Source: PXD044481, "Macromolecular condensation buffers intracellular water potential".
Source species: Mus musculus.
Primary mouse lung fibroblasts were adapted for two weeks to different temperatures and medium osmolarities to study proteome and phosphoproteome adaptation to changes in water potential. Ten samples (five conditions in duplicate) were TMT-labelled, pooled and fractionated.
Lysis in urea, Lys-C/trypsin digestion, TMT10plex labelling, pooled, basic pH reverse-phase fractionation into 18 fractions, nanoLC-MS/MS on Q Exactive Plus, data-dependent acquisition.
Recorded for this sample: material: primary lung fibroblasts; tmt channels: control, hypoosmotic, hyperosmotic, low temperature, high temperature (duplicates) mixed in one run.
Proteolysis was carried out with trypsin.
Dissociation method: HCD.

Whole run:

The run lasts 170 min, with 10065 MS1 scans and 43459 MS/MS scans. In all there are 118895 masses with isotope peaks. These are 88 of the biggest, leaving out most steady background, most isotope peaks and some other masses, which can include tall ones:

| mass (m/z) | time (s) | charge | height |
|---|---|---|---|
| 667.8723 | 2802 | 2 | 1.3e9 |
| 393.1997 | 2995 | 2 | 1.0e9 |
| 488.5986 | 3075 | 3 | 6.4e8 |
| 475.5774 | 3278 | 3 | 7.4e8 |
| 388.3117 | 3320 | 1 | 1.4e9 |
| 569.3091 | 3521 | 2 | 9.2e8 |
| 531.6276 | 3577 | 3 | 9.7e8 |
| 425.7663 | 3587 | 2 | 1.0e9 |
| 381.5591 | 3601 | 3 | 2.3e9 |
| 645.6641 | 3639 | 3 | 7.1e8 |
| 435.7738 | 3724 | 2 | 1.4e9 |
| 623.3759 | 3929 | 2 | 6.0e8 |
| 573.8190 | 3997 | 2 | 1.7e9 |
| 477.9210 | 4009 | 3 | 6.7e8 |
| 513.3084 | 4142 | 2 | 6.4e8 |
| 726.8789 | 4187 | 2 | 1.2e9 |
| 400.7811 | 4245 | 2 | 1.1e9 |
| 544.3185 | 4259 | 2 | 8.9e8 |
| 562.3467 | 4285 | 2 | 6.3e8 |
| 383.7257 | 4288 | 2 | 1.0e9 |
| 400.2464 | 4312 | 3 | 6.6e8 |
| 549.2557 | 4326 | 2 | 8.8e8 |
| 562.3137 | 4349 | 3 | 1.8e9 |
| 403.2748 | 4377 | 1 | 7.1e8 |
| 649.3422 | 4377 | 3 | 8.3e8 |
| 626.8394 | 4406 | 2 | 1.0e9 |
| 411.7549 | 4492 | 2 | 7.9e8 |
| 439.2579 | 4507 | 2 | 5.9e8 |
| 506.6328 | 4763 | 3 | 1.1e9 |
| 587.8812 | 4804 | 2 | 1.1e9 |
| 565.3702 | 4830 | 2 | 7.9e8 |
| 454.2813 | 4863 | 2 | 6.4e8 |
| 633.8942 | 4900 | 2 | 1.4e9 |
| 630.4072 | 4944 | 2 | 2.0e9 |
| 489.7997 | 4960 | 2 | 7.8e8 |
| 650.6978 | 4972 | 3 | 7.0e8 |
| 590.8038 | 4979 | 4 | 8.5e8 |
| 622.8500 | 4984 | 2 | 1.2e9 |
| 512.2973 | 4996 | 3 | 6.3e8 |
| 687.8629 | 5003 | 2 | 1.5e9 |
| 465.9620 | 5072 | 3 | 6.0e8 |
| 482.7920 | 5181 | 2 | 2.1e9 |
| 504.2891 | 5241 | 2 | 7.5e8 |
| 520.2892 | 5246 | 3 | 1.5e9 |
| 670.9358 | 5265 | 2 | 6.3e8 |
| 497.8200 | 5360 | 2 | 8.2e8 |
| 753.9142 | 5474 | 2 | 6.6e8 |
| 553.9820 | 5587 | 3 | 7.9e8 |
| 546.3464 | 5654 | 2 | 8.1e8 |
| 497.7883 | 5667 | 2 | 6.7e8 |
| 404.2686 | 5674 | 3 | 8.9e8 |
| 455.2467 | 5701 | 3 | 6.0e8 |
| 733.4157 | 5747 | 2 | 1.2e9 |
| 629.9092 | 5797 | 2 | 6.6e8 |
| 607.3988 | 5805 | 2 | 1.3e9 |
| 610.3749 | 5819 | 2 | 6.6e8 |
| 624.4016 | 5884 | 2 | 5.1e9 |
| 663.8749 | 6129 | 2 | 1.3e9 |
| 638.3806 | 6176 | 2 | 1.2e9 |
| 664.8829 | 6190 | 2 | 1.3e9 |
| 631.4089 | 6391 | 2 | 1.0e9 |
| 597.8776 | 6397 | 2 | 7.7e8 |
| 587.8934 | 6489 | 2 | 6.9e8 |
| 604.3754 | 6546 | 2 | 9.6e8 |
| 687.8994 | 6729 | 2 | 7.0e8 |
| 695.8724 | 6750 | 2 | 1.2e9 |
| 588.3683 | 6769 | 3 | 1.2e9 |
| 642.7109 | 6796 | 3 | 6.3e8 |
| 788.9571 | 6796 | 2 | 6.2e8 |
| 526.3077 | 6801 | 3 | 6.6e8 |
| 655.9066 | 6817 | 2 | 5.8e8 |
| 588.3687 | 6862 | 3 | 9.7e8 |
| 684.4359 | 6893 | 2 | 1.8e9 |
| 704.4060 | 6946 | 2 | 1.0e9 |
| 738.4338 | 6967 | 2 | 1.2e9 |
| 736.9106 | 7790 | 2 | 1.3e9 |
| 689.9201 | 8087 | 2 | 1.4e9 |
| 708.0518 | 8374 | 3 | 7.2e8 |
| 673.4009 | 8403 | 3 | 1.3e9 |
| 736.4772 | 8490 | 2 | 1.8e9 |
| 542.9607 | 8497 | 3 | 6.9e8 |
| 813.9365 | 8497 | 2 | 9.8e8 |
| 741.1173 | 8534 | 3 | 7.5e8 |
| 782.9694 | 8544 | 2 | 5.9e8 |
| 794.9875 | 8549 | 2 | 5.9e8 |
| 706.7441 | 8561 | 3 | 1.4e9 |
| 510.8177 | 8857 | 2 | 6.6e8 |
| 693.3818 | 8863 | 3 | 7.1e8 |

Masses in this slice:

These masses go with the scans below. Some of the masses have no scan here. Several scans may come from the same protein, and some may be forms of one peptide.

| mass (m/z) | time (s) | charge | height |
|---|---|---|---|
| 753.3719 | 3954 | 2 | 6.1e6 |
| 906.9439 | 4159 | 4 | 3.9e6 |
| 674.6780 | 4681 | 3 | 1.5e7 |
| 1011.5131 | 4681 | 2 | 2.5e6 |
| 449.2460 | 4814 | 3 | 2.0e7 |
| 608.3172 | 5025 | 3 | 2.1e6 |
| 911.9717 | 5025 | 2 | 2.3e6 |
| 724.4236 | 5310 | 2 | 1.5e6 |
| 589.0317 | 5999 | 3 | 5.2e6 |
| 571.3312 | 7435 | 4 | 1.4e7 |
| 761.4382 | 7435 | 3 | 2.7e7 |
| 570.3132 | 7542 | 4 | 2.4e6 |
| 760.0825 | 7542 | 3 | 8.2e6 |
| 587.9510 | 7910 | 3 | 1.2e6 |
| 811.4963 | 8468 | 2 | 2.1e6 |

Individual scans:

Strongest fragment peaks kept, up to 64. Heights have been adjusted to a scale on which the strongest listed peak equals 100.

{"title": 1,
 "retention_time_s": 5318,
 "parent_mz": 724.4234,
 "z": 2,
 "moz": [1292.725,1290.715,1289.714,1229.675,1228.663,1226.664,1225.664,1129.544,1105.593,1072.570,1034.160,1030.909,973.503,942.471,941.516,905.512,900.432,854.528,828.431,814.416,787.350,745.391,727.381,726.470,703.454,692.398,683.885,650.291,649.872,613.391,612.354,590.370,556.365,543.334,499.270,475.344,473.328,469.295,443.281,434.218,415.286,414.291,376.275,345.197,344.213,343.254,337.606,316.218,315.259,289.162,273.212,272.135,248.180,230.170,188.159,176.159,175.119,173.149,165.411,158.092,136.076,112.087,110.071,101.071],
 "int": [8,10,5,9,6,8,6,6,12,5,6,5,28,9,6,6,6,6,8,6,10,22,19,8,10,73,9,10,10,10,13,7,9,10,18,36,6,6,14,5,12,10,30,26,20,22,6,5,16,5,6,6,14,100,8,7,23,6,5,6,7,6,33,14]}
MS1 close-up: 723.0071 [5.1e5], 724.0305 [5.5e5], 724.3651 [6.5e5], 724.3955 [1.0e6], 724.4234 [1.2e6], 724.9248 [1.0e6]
Matched peaks: 376.28 y1; 475.34 y2; 590.37 y3; 703.45 y4; 905.51 y6; 1105.59 y8; 343.25 b1; 414.29 b2; 543.33 b3; 745.39 b5; 973.50 b7; 1072.57 b8; 612.35 b4-H2O; 727.38 b5-H2O; 315.26 a1; 230.17 whole tag
Top candidate: [+229.1629]-IAESDIDVK[+229.1629] (0.99)
Protein: Pleckstrin homology domain-containing family A member 7 (Plekha7, Q3UIL6)

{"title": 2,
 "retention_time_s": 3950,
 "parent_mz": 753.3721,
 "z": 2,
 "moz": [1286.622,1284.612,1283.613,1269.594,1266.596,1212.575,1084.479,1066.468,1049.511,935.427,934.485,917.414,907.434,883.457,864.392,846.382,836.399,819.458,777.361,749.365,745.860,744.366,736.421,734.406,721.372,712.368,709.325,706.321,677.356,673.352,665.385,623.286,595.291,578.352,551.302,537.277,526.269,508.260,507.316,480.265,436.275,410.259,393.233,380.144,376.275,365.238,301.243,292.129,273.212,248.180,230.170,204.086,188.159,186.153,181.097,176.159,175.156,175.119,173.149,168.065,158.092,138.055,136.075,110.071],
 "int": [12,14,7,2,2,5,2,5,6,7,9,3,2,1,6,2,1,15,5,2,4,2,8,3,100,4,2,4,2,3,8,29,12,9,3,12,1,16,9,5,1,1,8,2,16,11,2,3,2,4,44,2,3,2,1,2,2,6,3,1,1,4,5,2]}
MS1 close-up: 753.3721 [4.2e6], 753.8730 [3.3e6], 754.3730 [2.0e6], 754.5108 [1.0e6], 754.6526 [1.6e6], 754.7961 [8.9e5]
Matched peaks: 376.28 y1; 507.32 y2; 578.35 y3; 665.39 y4; 736.42 y5; 883.46 y6; 393.23 b1; 508.26 b2; 623.29 b3; 819.46 y6-CH4SO; 934.49 y7-CH4SO; 1049.51 y8-CH4SO; 706.32 b4-CH4SO; 777.36 b5-CH4SO; 864.39 b6-CH4SO; 935.43 b7-CH4SO; 1066.47 b8-CH4SO; 365.24 a1; 480.27 a2; 595.29 a3; 721.37 precursor-CH4SO++; 744.37 precursor-H2O++; 136.08 immonium Y; 230.17 whole tag
Top candidate: [+229.1629]-YDDM[+15.9949]ASAMK[+229.1629] (0.99)
Protein: 14-3-3 protein eta (Ywhah, P68510)

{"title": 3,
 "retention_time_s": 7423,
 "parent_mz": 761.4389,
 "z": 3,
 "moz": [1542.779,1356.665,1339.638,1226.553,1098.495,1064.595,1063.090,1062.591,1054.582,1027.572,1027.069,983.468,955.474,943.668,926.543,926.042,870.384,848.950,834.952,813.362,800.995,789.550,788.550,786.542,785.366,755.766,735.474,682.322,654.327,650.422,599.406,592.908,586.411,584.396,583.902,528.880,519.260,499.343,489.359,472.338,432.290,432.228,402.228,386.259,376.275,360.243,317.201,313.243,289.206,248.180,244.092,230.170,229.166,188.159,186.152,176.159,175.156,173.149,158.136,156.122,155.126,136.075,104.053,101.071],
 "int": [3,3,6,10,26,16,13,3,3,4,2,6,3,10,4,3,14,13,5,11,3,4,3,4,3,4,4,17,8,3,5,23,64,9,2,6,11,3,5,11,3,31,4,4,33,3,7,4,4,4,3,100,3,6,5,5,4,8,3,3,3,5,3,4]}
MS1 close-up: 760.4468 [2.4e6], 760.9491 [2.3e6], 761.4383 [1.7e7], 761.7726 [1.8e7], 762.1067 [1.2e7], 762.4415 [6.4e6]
Matched peaks: 376.28 y1; 489.36 y2; 586.41 y3; 943.67 y4; 472.34 y4++; 528.88 y5++; 592.91 y6++; 650.42 y7++; 735.47 y9++; 801.00 y10++; 926.04 y12++; 317.20 b1; 432.23 b2; 519.26 b3; 682.32 b4; 813.36 b5; 870.38 b6; 983.47 b7; 1098.50 b8; 1226.55 b9; 1339.64 b10; 848.95 b11++; 584.40 y6-NH3++; 289.21 a1; 654.33 a4; 785.37 a5; 955.47 a7; 755.77 precursor-NH3+++; 244.09 int. DQ; 599.41 int. QIK[+229.1629]; 101.07 immonium Q; 104.05 immonium M; 136.08 immonium Y; 230.17 whole tag; 926.54 y12++ 13C
Top candidate: [+229.1629]-SDSYMGLDQIK[+229.1629]PLK[+229.1629] (0.99)
Protein: Translocation protein SEC63 homolog (Sec63, Q8VHE0)

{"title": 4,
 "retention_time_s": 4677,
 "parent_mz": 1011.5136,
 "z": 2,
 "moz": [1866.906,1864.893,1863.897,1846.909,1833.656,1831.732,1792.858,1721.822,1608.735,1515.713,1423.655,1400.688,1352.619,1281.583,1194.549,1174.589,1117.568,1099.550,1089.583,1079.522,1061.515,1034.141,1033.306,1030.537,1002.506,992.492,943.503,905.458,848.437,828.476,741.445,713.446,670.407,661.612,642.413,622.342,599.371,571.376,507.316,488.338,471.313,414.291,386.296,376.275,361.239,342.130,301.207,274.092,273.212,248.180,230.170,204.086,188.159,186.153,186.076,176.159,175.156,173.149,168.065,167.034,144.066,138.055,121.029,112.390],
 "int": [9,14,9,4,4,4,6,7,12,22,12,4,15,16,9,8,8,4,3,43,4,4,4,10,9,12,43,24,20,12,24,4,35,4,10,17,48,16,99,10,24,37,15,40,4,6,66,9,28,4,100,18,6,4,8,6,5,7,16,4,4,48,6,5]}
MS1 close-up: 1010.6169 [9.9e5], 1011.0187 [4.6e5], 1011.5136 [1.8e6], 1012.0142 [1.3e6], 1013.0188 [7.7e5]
Matched peaks: 376.28 y1; 507.32 y2; 622.34 y3; 848.44 y5; 905.46 y6; 992.49 y7; 1079.52 y8; 1194.55 y9; 1281.58 y10; 1352.62 y11; 1423.66 y12; 1608.74 y14; 1721.82 y15; 301.21 b1; 414.29 b2; 471.31 b3; 599.37 b4; 670.41 b5; 741.45 b6; 828.48 b7; 943.50 b8; 1030.54 b9; 1117.57 b10; 1174.59 b11; 1400.69 b13; 1515.71 b14; 1061.52 y8-H2O; 1099.55 b10-H2O; 273.21 a1; 386.30 a2; 571.38 a4; 642.41 a5; 713.45 a6; 1002.51 precursor-H2O++; 342.13 int. PED; 230.17 whole tag
Top candidate: [+229.1629]-ALGQAASDSSGPEDMK[+229.1629] (0.99)
Protein: BOS complex subunit NOMO1 (Nomo1, Q6GQT9)

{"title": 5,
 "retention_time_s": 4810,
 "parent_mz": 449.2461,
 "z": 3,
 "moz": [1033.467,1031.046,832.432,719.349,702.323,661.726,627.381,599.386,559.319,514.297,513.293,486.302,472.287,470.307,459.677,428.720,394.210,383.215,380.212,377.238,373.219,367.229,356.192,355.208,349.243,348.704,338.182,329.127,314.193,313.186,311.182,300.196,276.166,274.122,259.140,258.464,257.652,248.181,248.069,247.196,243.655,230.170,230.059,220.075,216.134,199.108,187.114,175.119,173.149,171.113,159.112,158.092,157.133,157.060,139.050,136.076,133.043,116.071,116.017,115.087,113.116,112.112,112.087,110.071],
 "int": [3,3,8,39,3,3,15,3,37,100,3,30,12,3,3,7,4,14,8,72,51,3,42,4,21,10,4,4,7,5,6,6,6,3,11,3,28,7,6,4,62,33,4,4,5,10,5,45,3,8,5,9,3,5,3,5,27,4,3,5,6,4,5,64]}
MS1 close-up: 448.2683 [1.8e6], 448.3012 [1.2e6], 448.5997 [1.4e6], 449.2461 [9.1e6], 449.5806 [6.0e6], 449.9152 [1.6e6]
Matched peaks: 175.12 y1; 276.17 y2; 373.22 y3; 187.11 y3++; 472.29 y4; 559.32 y5; 719.35 y6; 832.43 y7; 377.24 b1; 514.30 b2; 257.65 b2++; 627.38 b3; 314.19 b3++; 394.21 b4++; 158.09 y1-NH3; 259.14 y2-NH3; 355.21 y3-H2O; 356.19 y3-NH3; 702.32 y6-NH3; 428.72 b5-H2O++; 349.24 a1; 486.30 a2; 599.39 a3; 171.11 int. PT-CO; 199.11 int. PT; 220.08 int. C[+57.0215]S-CO; 230.06 int. C[+57.0215]S-H2O; 248.07 int. C[+57.0215]S; 274.12 int. LC[+57.0215]; 110.07 immonium H; 112.09 immonium R-NH3; 133.04 immonium C(cam); 230.17 whole tag
Top candidate: [+229.1629]-FHLC[+57.0215]SVPTR (0.99)
Protein: AP-2 complex subunit alpha-2 (Ap2a2, P17427)

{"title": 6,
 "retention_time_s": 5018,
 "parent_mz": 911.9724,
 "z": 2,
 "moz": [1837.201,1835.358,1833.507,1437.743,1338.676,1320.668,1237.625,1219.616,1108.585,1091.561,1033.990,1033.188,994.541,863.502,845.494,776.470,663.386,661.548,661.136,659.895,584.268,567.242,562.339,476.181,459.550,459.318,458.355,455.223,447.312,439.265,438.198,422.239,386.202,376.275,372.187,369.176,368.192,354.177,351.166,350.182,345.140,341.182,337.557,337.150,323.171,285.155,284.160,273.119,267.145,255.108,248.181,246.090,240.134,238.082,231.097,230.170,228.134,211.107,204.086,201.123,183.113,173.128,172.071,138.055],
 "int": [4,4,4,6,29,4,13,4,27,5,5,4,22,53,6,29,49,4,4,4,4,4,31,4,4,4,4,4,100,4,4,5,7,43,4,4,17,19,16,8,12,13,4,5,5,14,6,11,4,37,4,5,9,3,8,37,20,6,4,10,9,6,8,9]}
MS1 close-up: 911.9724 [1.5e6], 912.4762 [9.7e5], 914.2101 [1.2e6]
Matched peaks: 376.28 y1; 447.31 y2; 562.34 y3; 663.39 y4; 776.47 y5; 863.50 y6; 994.54 y7; 1108.59 y8; 1237.63 y9; 1338.68 y10; 1437.74 y11; 228.13 b2; 285.16 b3; 386.20 b4; 845.49 y6-H2O; 1091.56 y8-NH3; 1219.62 y9-H2O; 1320.67 y10-H2O; 211.11 b2-NH3; 267.15 b3-H2O; 368.19 b4-H2O; 369.18 b4-NH3; 172.07 int. NG; 173.13 int. TV-CO; 183.11 int. TV-H2O; 201.12 int. TV; 231.10 int. TE; 246.09 int. NM; 255.11 int. NGT-H2O; 273.12 int. NGT; 345.14 int. TEN; 372.19 int. NGTV; 476.18 int. TENM; 230.17 whole tag
Top candidate: INGTVTENMSLTDAK[+229.1629] (0.99)
Protein: Tight junction protein 1 (Tjp1, P39447)

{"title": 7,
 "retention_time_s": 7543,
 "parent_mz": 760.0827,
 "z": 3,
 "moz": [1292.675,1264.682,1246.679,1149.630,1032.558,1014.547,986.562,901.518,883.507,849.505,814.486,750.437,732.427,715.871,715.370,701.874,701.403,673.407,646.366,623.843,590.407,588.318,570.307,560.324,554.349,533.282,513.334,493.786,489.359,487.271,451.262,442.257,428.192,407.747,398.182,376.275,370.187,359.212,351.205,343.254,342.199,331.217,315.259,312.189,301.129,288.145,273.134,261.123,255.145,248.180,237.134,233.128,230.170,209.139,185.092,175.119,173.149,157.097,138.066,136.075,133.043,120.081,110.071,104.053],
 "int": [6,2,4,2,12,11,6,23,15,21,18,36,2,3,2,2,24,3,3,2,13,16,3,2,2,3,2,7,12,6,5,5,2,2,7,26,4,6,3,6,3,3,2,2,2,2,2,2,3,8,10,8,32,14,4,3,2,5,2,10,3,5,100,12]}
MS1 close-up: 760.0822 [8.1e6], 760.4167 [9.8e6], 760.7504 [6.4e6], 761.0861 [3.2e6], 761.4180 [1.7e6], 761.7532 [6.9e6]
Matched peaks: 376.28 y1; 489.36 y2; 590.41 y3; 750.44 y4; 849.51 y5; 986.56 y6; 493.79 y6++; 1149.63 y7; 1246.68 y8; 623.84 y8++; 359.21 b1; 487.27 b2; 588.32 b3; 701.40 b4; 814.49 b5; 901.52 b6; 1032.56 b7; 1292.68 b9; 715.37 b10++; 732.43 y4-H2O; 570.31 b3-H2O; 883.51 b6-H2O; 1014.55 b7-H2O; 331.22 a1; 560.32 a3; 673.41 a4; 1264.68 a9; 209.14 int. HV-CO; 233.13 int. PY-CO; 237.13 int. HV; 261.12 int. PY; 273.13 int. YH-CO; 301.13 int. YH; 398.18 int. PYH; 104.05 immonium M; 110.07 immonium H; 133.04 immonium C(cam); 136.08 immonium Y; 230.17 whole tag; 715.87 b10++ 13C
Top candidate: [+229.1629]-EQTLISMPYHVC[+57.0215]TLK[+229.1629] (0.99)
Protein: Translocation protein SEC63 homolog (Sec63, Q8VHE0)

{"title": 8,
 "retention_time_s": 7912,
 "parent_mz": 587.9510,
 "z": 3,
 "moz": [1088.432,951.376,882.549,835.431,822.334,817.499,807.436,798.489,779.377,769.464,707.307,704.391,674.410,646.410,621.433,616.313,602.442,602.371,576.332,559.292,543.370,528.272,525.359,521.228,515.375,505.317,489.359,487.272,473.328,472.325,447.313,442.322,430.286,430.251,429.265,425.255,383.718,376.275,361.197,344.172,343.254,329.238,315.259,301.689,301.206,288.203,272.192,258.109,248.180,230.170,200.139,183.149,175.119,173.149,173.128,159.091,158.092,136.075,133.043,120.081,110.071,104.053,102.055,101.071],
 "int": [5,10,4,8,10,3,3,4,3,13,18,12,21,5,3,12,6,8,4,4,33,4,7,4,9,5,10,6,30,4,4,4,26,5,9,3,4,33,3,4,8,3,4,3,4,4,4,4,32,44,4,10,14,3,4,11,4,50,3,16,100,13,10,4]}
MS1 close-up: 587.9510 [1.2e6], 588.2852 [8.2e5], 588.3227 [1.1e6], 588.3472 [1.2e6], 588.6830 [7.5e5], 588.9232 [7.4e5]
Matched peaks: 175.12 y1; 361.20 y2; 521.23 y3; 707.31 y4; 822.33 y5; 951.38 y6; 1088.43 y7; 343.25 b1; 430.29 b2; 543.37 b3; 674.41 b4; 528.27 b7++; 158.09 y1-NH3; 344.17 y2-NH3; 525.36 b3-H2O; 315.26 a1; 515.38 a3; 646.41 a4; 102.06 immonium E; 104.05 immonium M; 110.07 immonium H; 133.04 immonium C(cam); 159.09 immonium W; 230.17 whole tag
Top candidate: [+229.1629]-ISIMHEDWC[+57.0215]WR (0.99)
Protein: BOS complex subunit NOMO1 (Nomo1, Q6GQT9)

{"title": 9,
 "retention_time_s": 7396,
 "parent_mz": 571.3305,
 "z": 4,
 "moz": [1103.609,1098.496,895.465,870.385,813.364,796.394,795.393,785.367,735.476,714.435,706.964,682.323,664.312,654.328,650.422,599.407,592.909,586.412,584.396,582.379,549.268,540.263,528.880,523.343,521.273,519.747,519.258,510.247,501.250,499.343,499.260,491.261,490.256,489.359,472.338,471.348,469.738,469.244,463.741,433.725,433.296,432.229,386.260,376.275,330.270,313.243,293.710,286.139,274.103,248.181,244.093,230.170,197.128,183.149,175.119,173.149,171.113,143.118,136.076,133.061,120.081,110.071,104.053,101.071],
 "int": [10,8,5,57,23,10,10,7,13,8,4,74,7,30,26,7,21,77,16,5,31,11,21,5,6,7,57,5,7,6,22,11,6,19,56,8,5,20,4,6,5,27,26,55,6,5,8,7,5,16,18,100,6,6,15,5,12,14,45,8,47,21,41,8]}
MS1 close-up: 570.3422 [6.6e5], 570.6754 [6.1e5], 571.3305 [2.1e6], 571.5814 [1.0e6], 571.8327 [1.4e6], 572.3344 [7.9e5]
Same neutral mass as scan 3, in a different charge state and at about the same time. Shared peaks include that scan's y1, y2, y3, y4++, y5++, y6++, y7++ and y9++.
Matched peaks: 376.28 y1; 489.36 y2; 586.41 y3; 293.71 y3++; 472.34 y4++; 528.88 y5++; 592.91 y6++; 650.42 y7++; 706.96 y8++; 735.48 y9++; 432.23 b2; 519.26 b3; 682.32 b4; 813.36 b5; 870.39 b6; 1098.50 b8; 471.35 y2-H2O; 584.40 y6-NH3++; 501.25 b3-H2O; 664.31 b4-H2O; 491.26 a3; 654.33 a4; 785.37 a5; 143.12 int. GL-CO; 171.11 int. GL; 244.09 int. DQ; 286.14 int. GLD; 599.41 int. QIK[+229.1629]; 714.44 int. DQIK[+229.1629]; 101.07 immonium Q; 104.05 immonium M; 136.08 immonium Y; 230.17 whole tag
Top candidate: [+229.1629]-SDSYMGLDQIK[+229.1629]PLK[+229.1629] (0.99)
Protein: Translocation protein SEC63 homolog (Sec63, Q8VHE0)

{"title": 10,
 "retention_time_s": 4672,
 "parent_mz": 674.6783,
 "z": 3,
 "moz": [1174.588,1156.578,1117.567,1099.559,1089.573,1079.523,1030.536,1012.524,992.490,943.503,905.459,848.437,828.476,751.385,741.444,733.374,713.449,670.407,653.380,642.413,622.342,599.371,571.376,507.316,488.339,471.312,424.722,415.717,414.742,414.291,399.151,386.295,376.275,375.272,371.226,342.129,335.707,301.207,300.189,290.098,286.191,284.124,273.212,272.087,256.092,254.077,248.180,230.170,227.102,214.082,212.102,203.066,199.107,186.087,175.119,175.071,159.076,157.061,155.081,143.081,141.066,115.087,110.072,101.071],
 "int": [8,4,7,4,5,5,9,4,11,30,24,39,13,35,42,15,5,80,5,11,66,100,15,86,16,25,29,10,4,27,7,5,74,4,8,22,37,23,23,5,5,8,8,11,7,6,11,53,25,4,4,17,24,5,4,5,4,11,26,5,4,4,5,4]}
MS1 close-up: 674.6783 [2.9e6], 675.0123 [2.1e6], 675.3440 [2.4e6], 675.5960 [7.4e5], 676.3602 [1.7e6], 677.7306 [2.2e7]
Same neutral mass as scan 4, at another charge and at about the same time. The peaks in common include scan 4's b11, y1, y2, y3, y5, y6, y7 and y8.
Matched peaks: 376.28 y1; 507.32 y2; 622.34 y3; 751.39 y4; 848.44 y5; 424.72 y5++; 905.46 y6; 992.49 y7; 1079.52 y8; 301.21 b1; 414.29 b2; 471.31 b3; 599.37 b4; 670.41 b5; 741.44 b6; 828.48 b7; 943.50 b8; 1030.54 b9; 1117.57 b10; 1174.59 b11; 733.37 y4-H2O; 415.72 y5-H2O++; 653.38 b5-NH3; 1012.52 b9-H2O; 1099.56 b10-H2O; 1156.58 b11-H2O; 273.21 a1; 386.30 a2; 571.38 a4; 642.41 a5; 713.45 a6; 1089.57 a10; 115.09 int. AA-CO; 141.07 int. AS-H2O; 143.08 int. AA; 155.08 int. GP; 157.06 int. SS-H2O; 159.08 int. AS; 175.07 int. SS; 186.09 int. GQ; 199.11 int. PE-CO; 203.07 int. SD; 227.10 int. PE; 272.09 int. SDS-H2O; 284.12 int. GPE; 290.10 int. SDS; 342.13 int. PED; 399.15 int. GPED; 101.07 immonium Q; 230.17 whole tag
Top candidate: [+229.1629]-ALGQAASDSSGPEDMK[+229.1629] (0.99)
Protein: BOS complex subunit NOMO1 (Nomo1, Q6GQT9)

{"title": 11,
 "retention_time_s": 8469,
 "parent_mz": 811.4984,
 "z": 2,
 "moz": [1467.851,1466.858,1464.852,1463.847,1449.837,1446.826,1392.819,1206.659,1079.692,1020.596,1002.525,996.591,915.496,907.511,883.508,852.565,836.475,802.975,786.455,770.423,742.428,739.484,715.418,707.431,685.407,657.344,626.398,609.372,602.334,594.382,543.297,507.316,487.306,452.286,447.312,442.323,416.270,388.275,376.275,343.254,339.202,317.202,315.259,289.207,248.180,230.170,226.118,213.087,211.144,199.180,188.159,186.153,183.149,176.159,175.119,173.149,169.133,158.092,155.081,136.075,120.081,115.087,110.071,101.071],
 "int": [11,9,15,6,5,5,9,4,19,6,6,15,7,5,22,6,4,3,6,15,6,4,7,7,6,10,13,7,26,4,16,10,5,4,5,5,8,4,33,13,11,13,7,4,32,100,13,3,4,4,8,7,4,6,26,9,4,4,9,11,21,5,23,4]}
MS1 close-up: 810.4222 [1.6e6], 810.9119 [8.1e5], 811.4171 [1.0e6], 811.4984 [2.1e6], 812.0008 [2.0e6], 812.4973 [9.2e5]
Matched peaks: 175.12 y1; 626.40 y5; 739.48 y6; 852.57 y7; 1079.69 y9; 543.30 b3; 657.34 b4; 770.42 b5; 883.51 b6; 996.59 b7; 158.09 y1-NH3; 609.37 y5-NH3; 742.43 a5; 802.98 precursor-NH3++; 339.20 int. IPQ; 452.29 int. LIPQ; 101.07 immonium Q; 230.17 whole tag
Top candidate: [+229.1629]-PTDNILIPQLIR (0.99)
Protein: Translocation protein SEC63 homolog (Sec63, Q8VHE0)

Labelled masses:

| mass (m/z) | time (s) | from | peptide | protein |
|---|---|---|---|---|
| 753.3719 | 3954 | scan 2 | [+229.1629]-YDDM[+15.9949]ASAMK[+229.1629] | Ywhah |
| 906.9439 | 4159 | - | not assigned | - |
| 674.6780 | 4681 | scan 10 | [+229.1629]-ALGQAASDSSGPEDMK[+229.1629] | Nomo1 |
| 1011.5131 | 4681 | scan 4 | [+229.1629]-ALGQAASDSSGPEDMK[+229.1629] | Nomo1 |
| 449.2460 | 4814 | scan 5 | [+229.1629]-FHLC[+57.0215]SVPTR | Ap2a2 |
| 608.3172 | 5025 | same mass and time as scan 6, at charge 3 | INGTVTENMSLTDAK[+229.1629] | Tjp1 |
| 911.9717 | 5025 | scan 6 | INGTVTENMSLTDAK[+229.1629] | Tjp1 |
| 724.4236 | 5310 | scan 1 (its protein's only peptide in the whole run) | [+229.1629]-IAESDIDVK[+229.1629] | Plekha7 (rests on one peptide) |
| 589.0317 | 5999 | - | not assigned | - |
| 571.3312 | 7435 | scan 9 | [+229.1629]-SDSYMGLDQIK[+229.1629]PLK[+229.1629] | Sec63 |
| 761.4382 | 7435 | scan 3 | [+229.1629]-SDSYMGLDQIK[+229.1629]PLK[+229.1629] | Sec63 |
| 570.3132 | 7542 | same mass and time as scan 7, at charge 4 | [+229.1629]-EQTLISMPYHVC[+57.0215]TLK[+229.1629] | Sec63 |
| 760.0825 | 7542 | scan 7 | [+229.1629]-EQTLISMPYHVC[+57.0215]TLK[+229.1629] | Sec63 |
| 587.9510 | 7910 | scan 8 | [+229.1629]-ISIMHEDWC[+57.0215]WR | Nomo1 |
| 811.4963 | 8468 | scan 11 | [+229.1629]-PTDNILIPQLIR | Sec63 |

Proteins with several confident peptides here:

- Scans 3, 7, 9 and 11: 3 peptides of Translocation protein SEC63 homolog (Sec63, Q8VHE0). These scans cover residues 268-279, 660-674 and 700-713 of its 760 residues.
- Scans 4, 8 and 10: 2 peptides of BOS complex subunit NOMO1 (Nomo1, Q6GQT9). These scans cover residues 549-559 and 1188-1203 of its 1214 residues.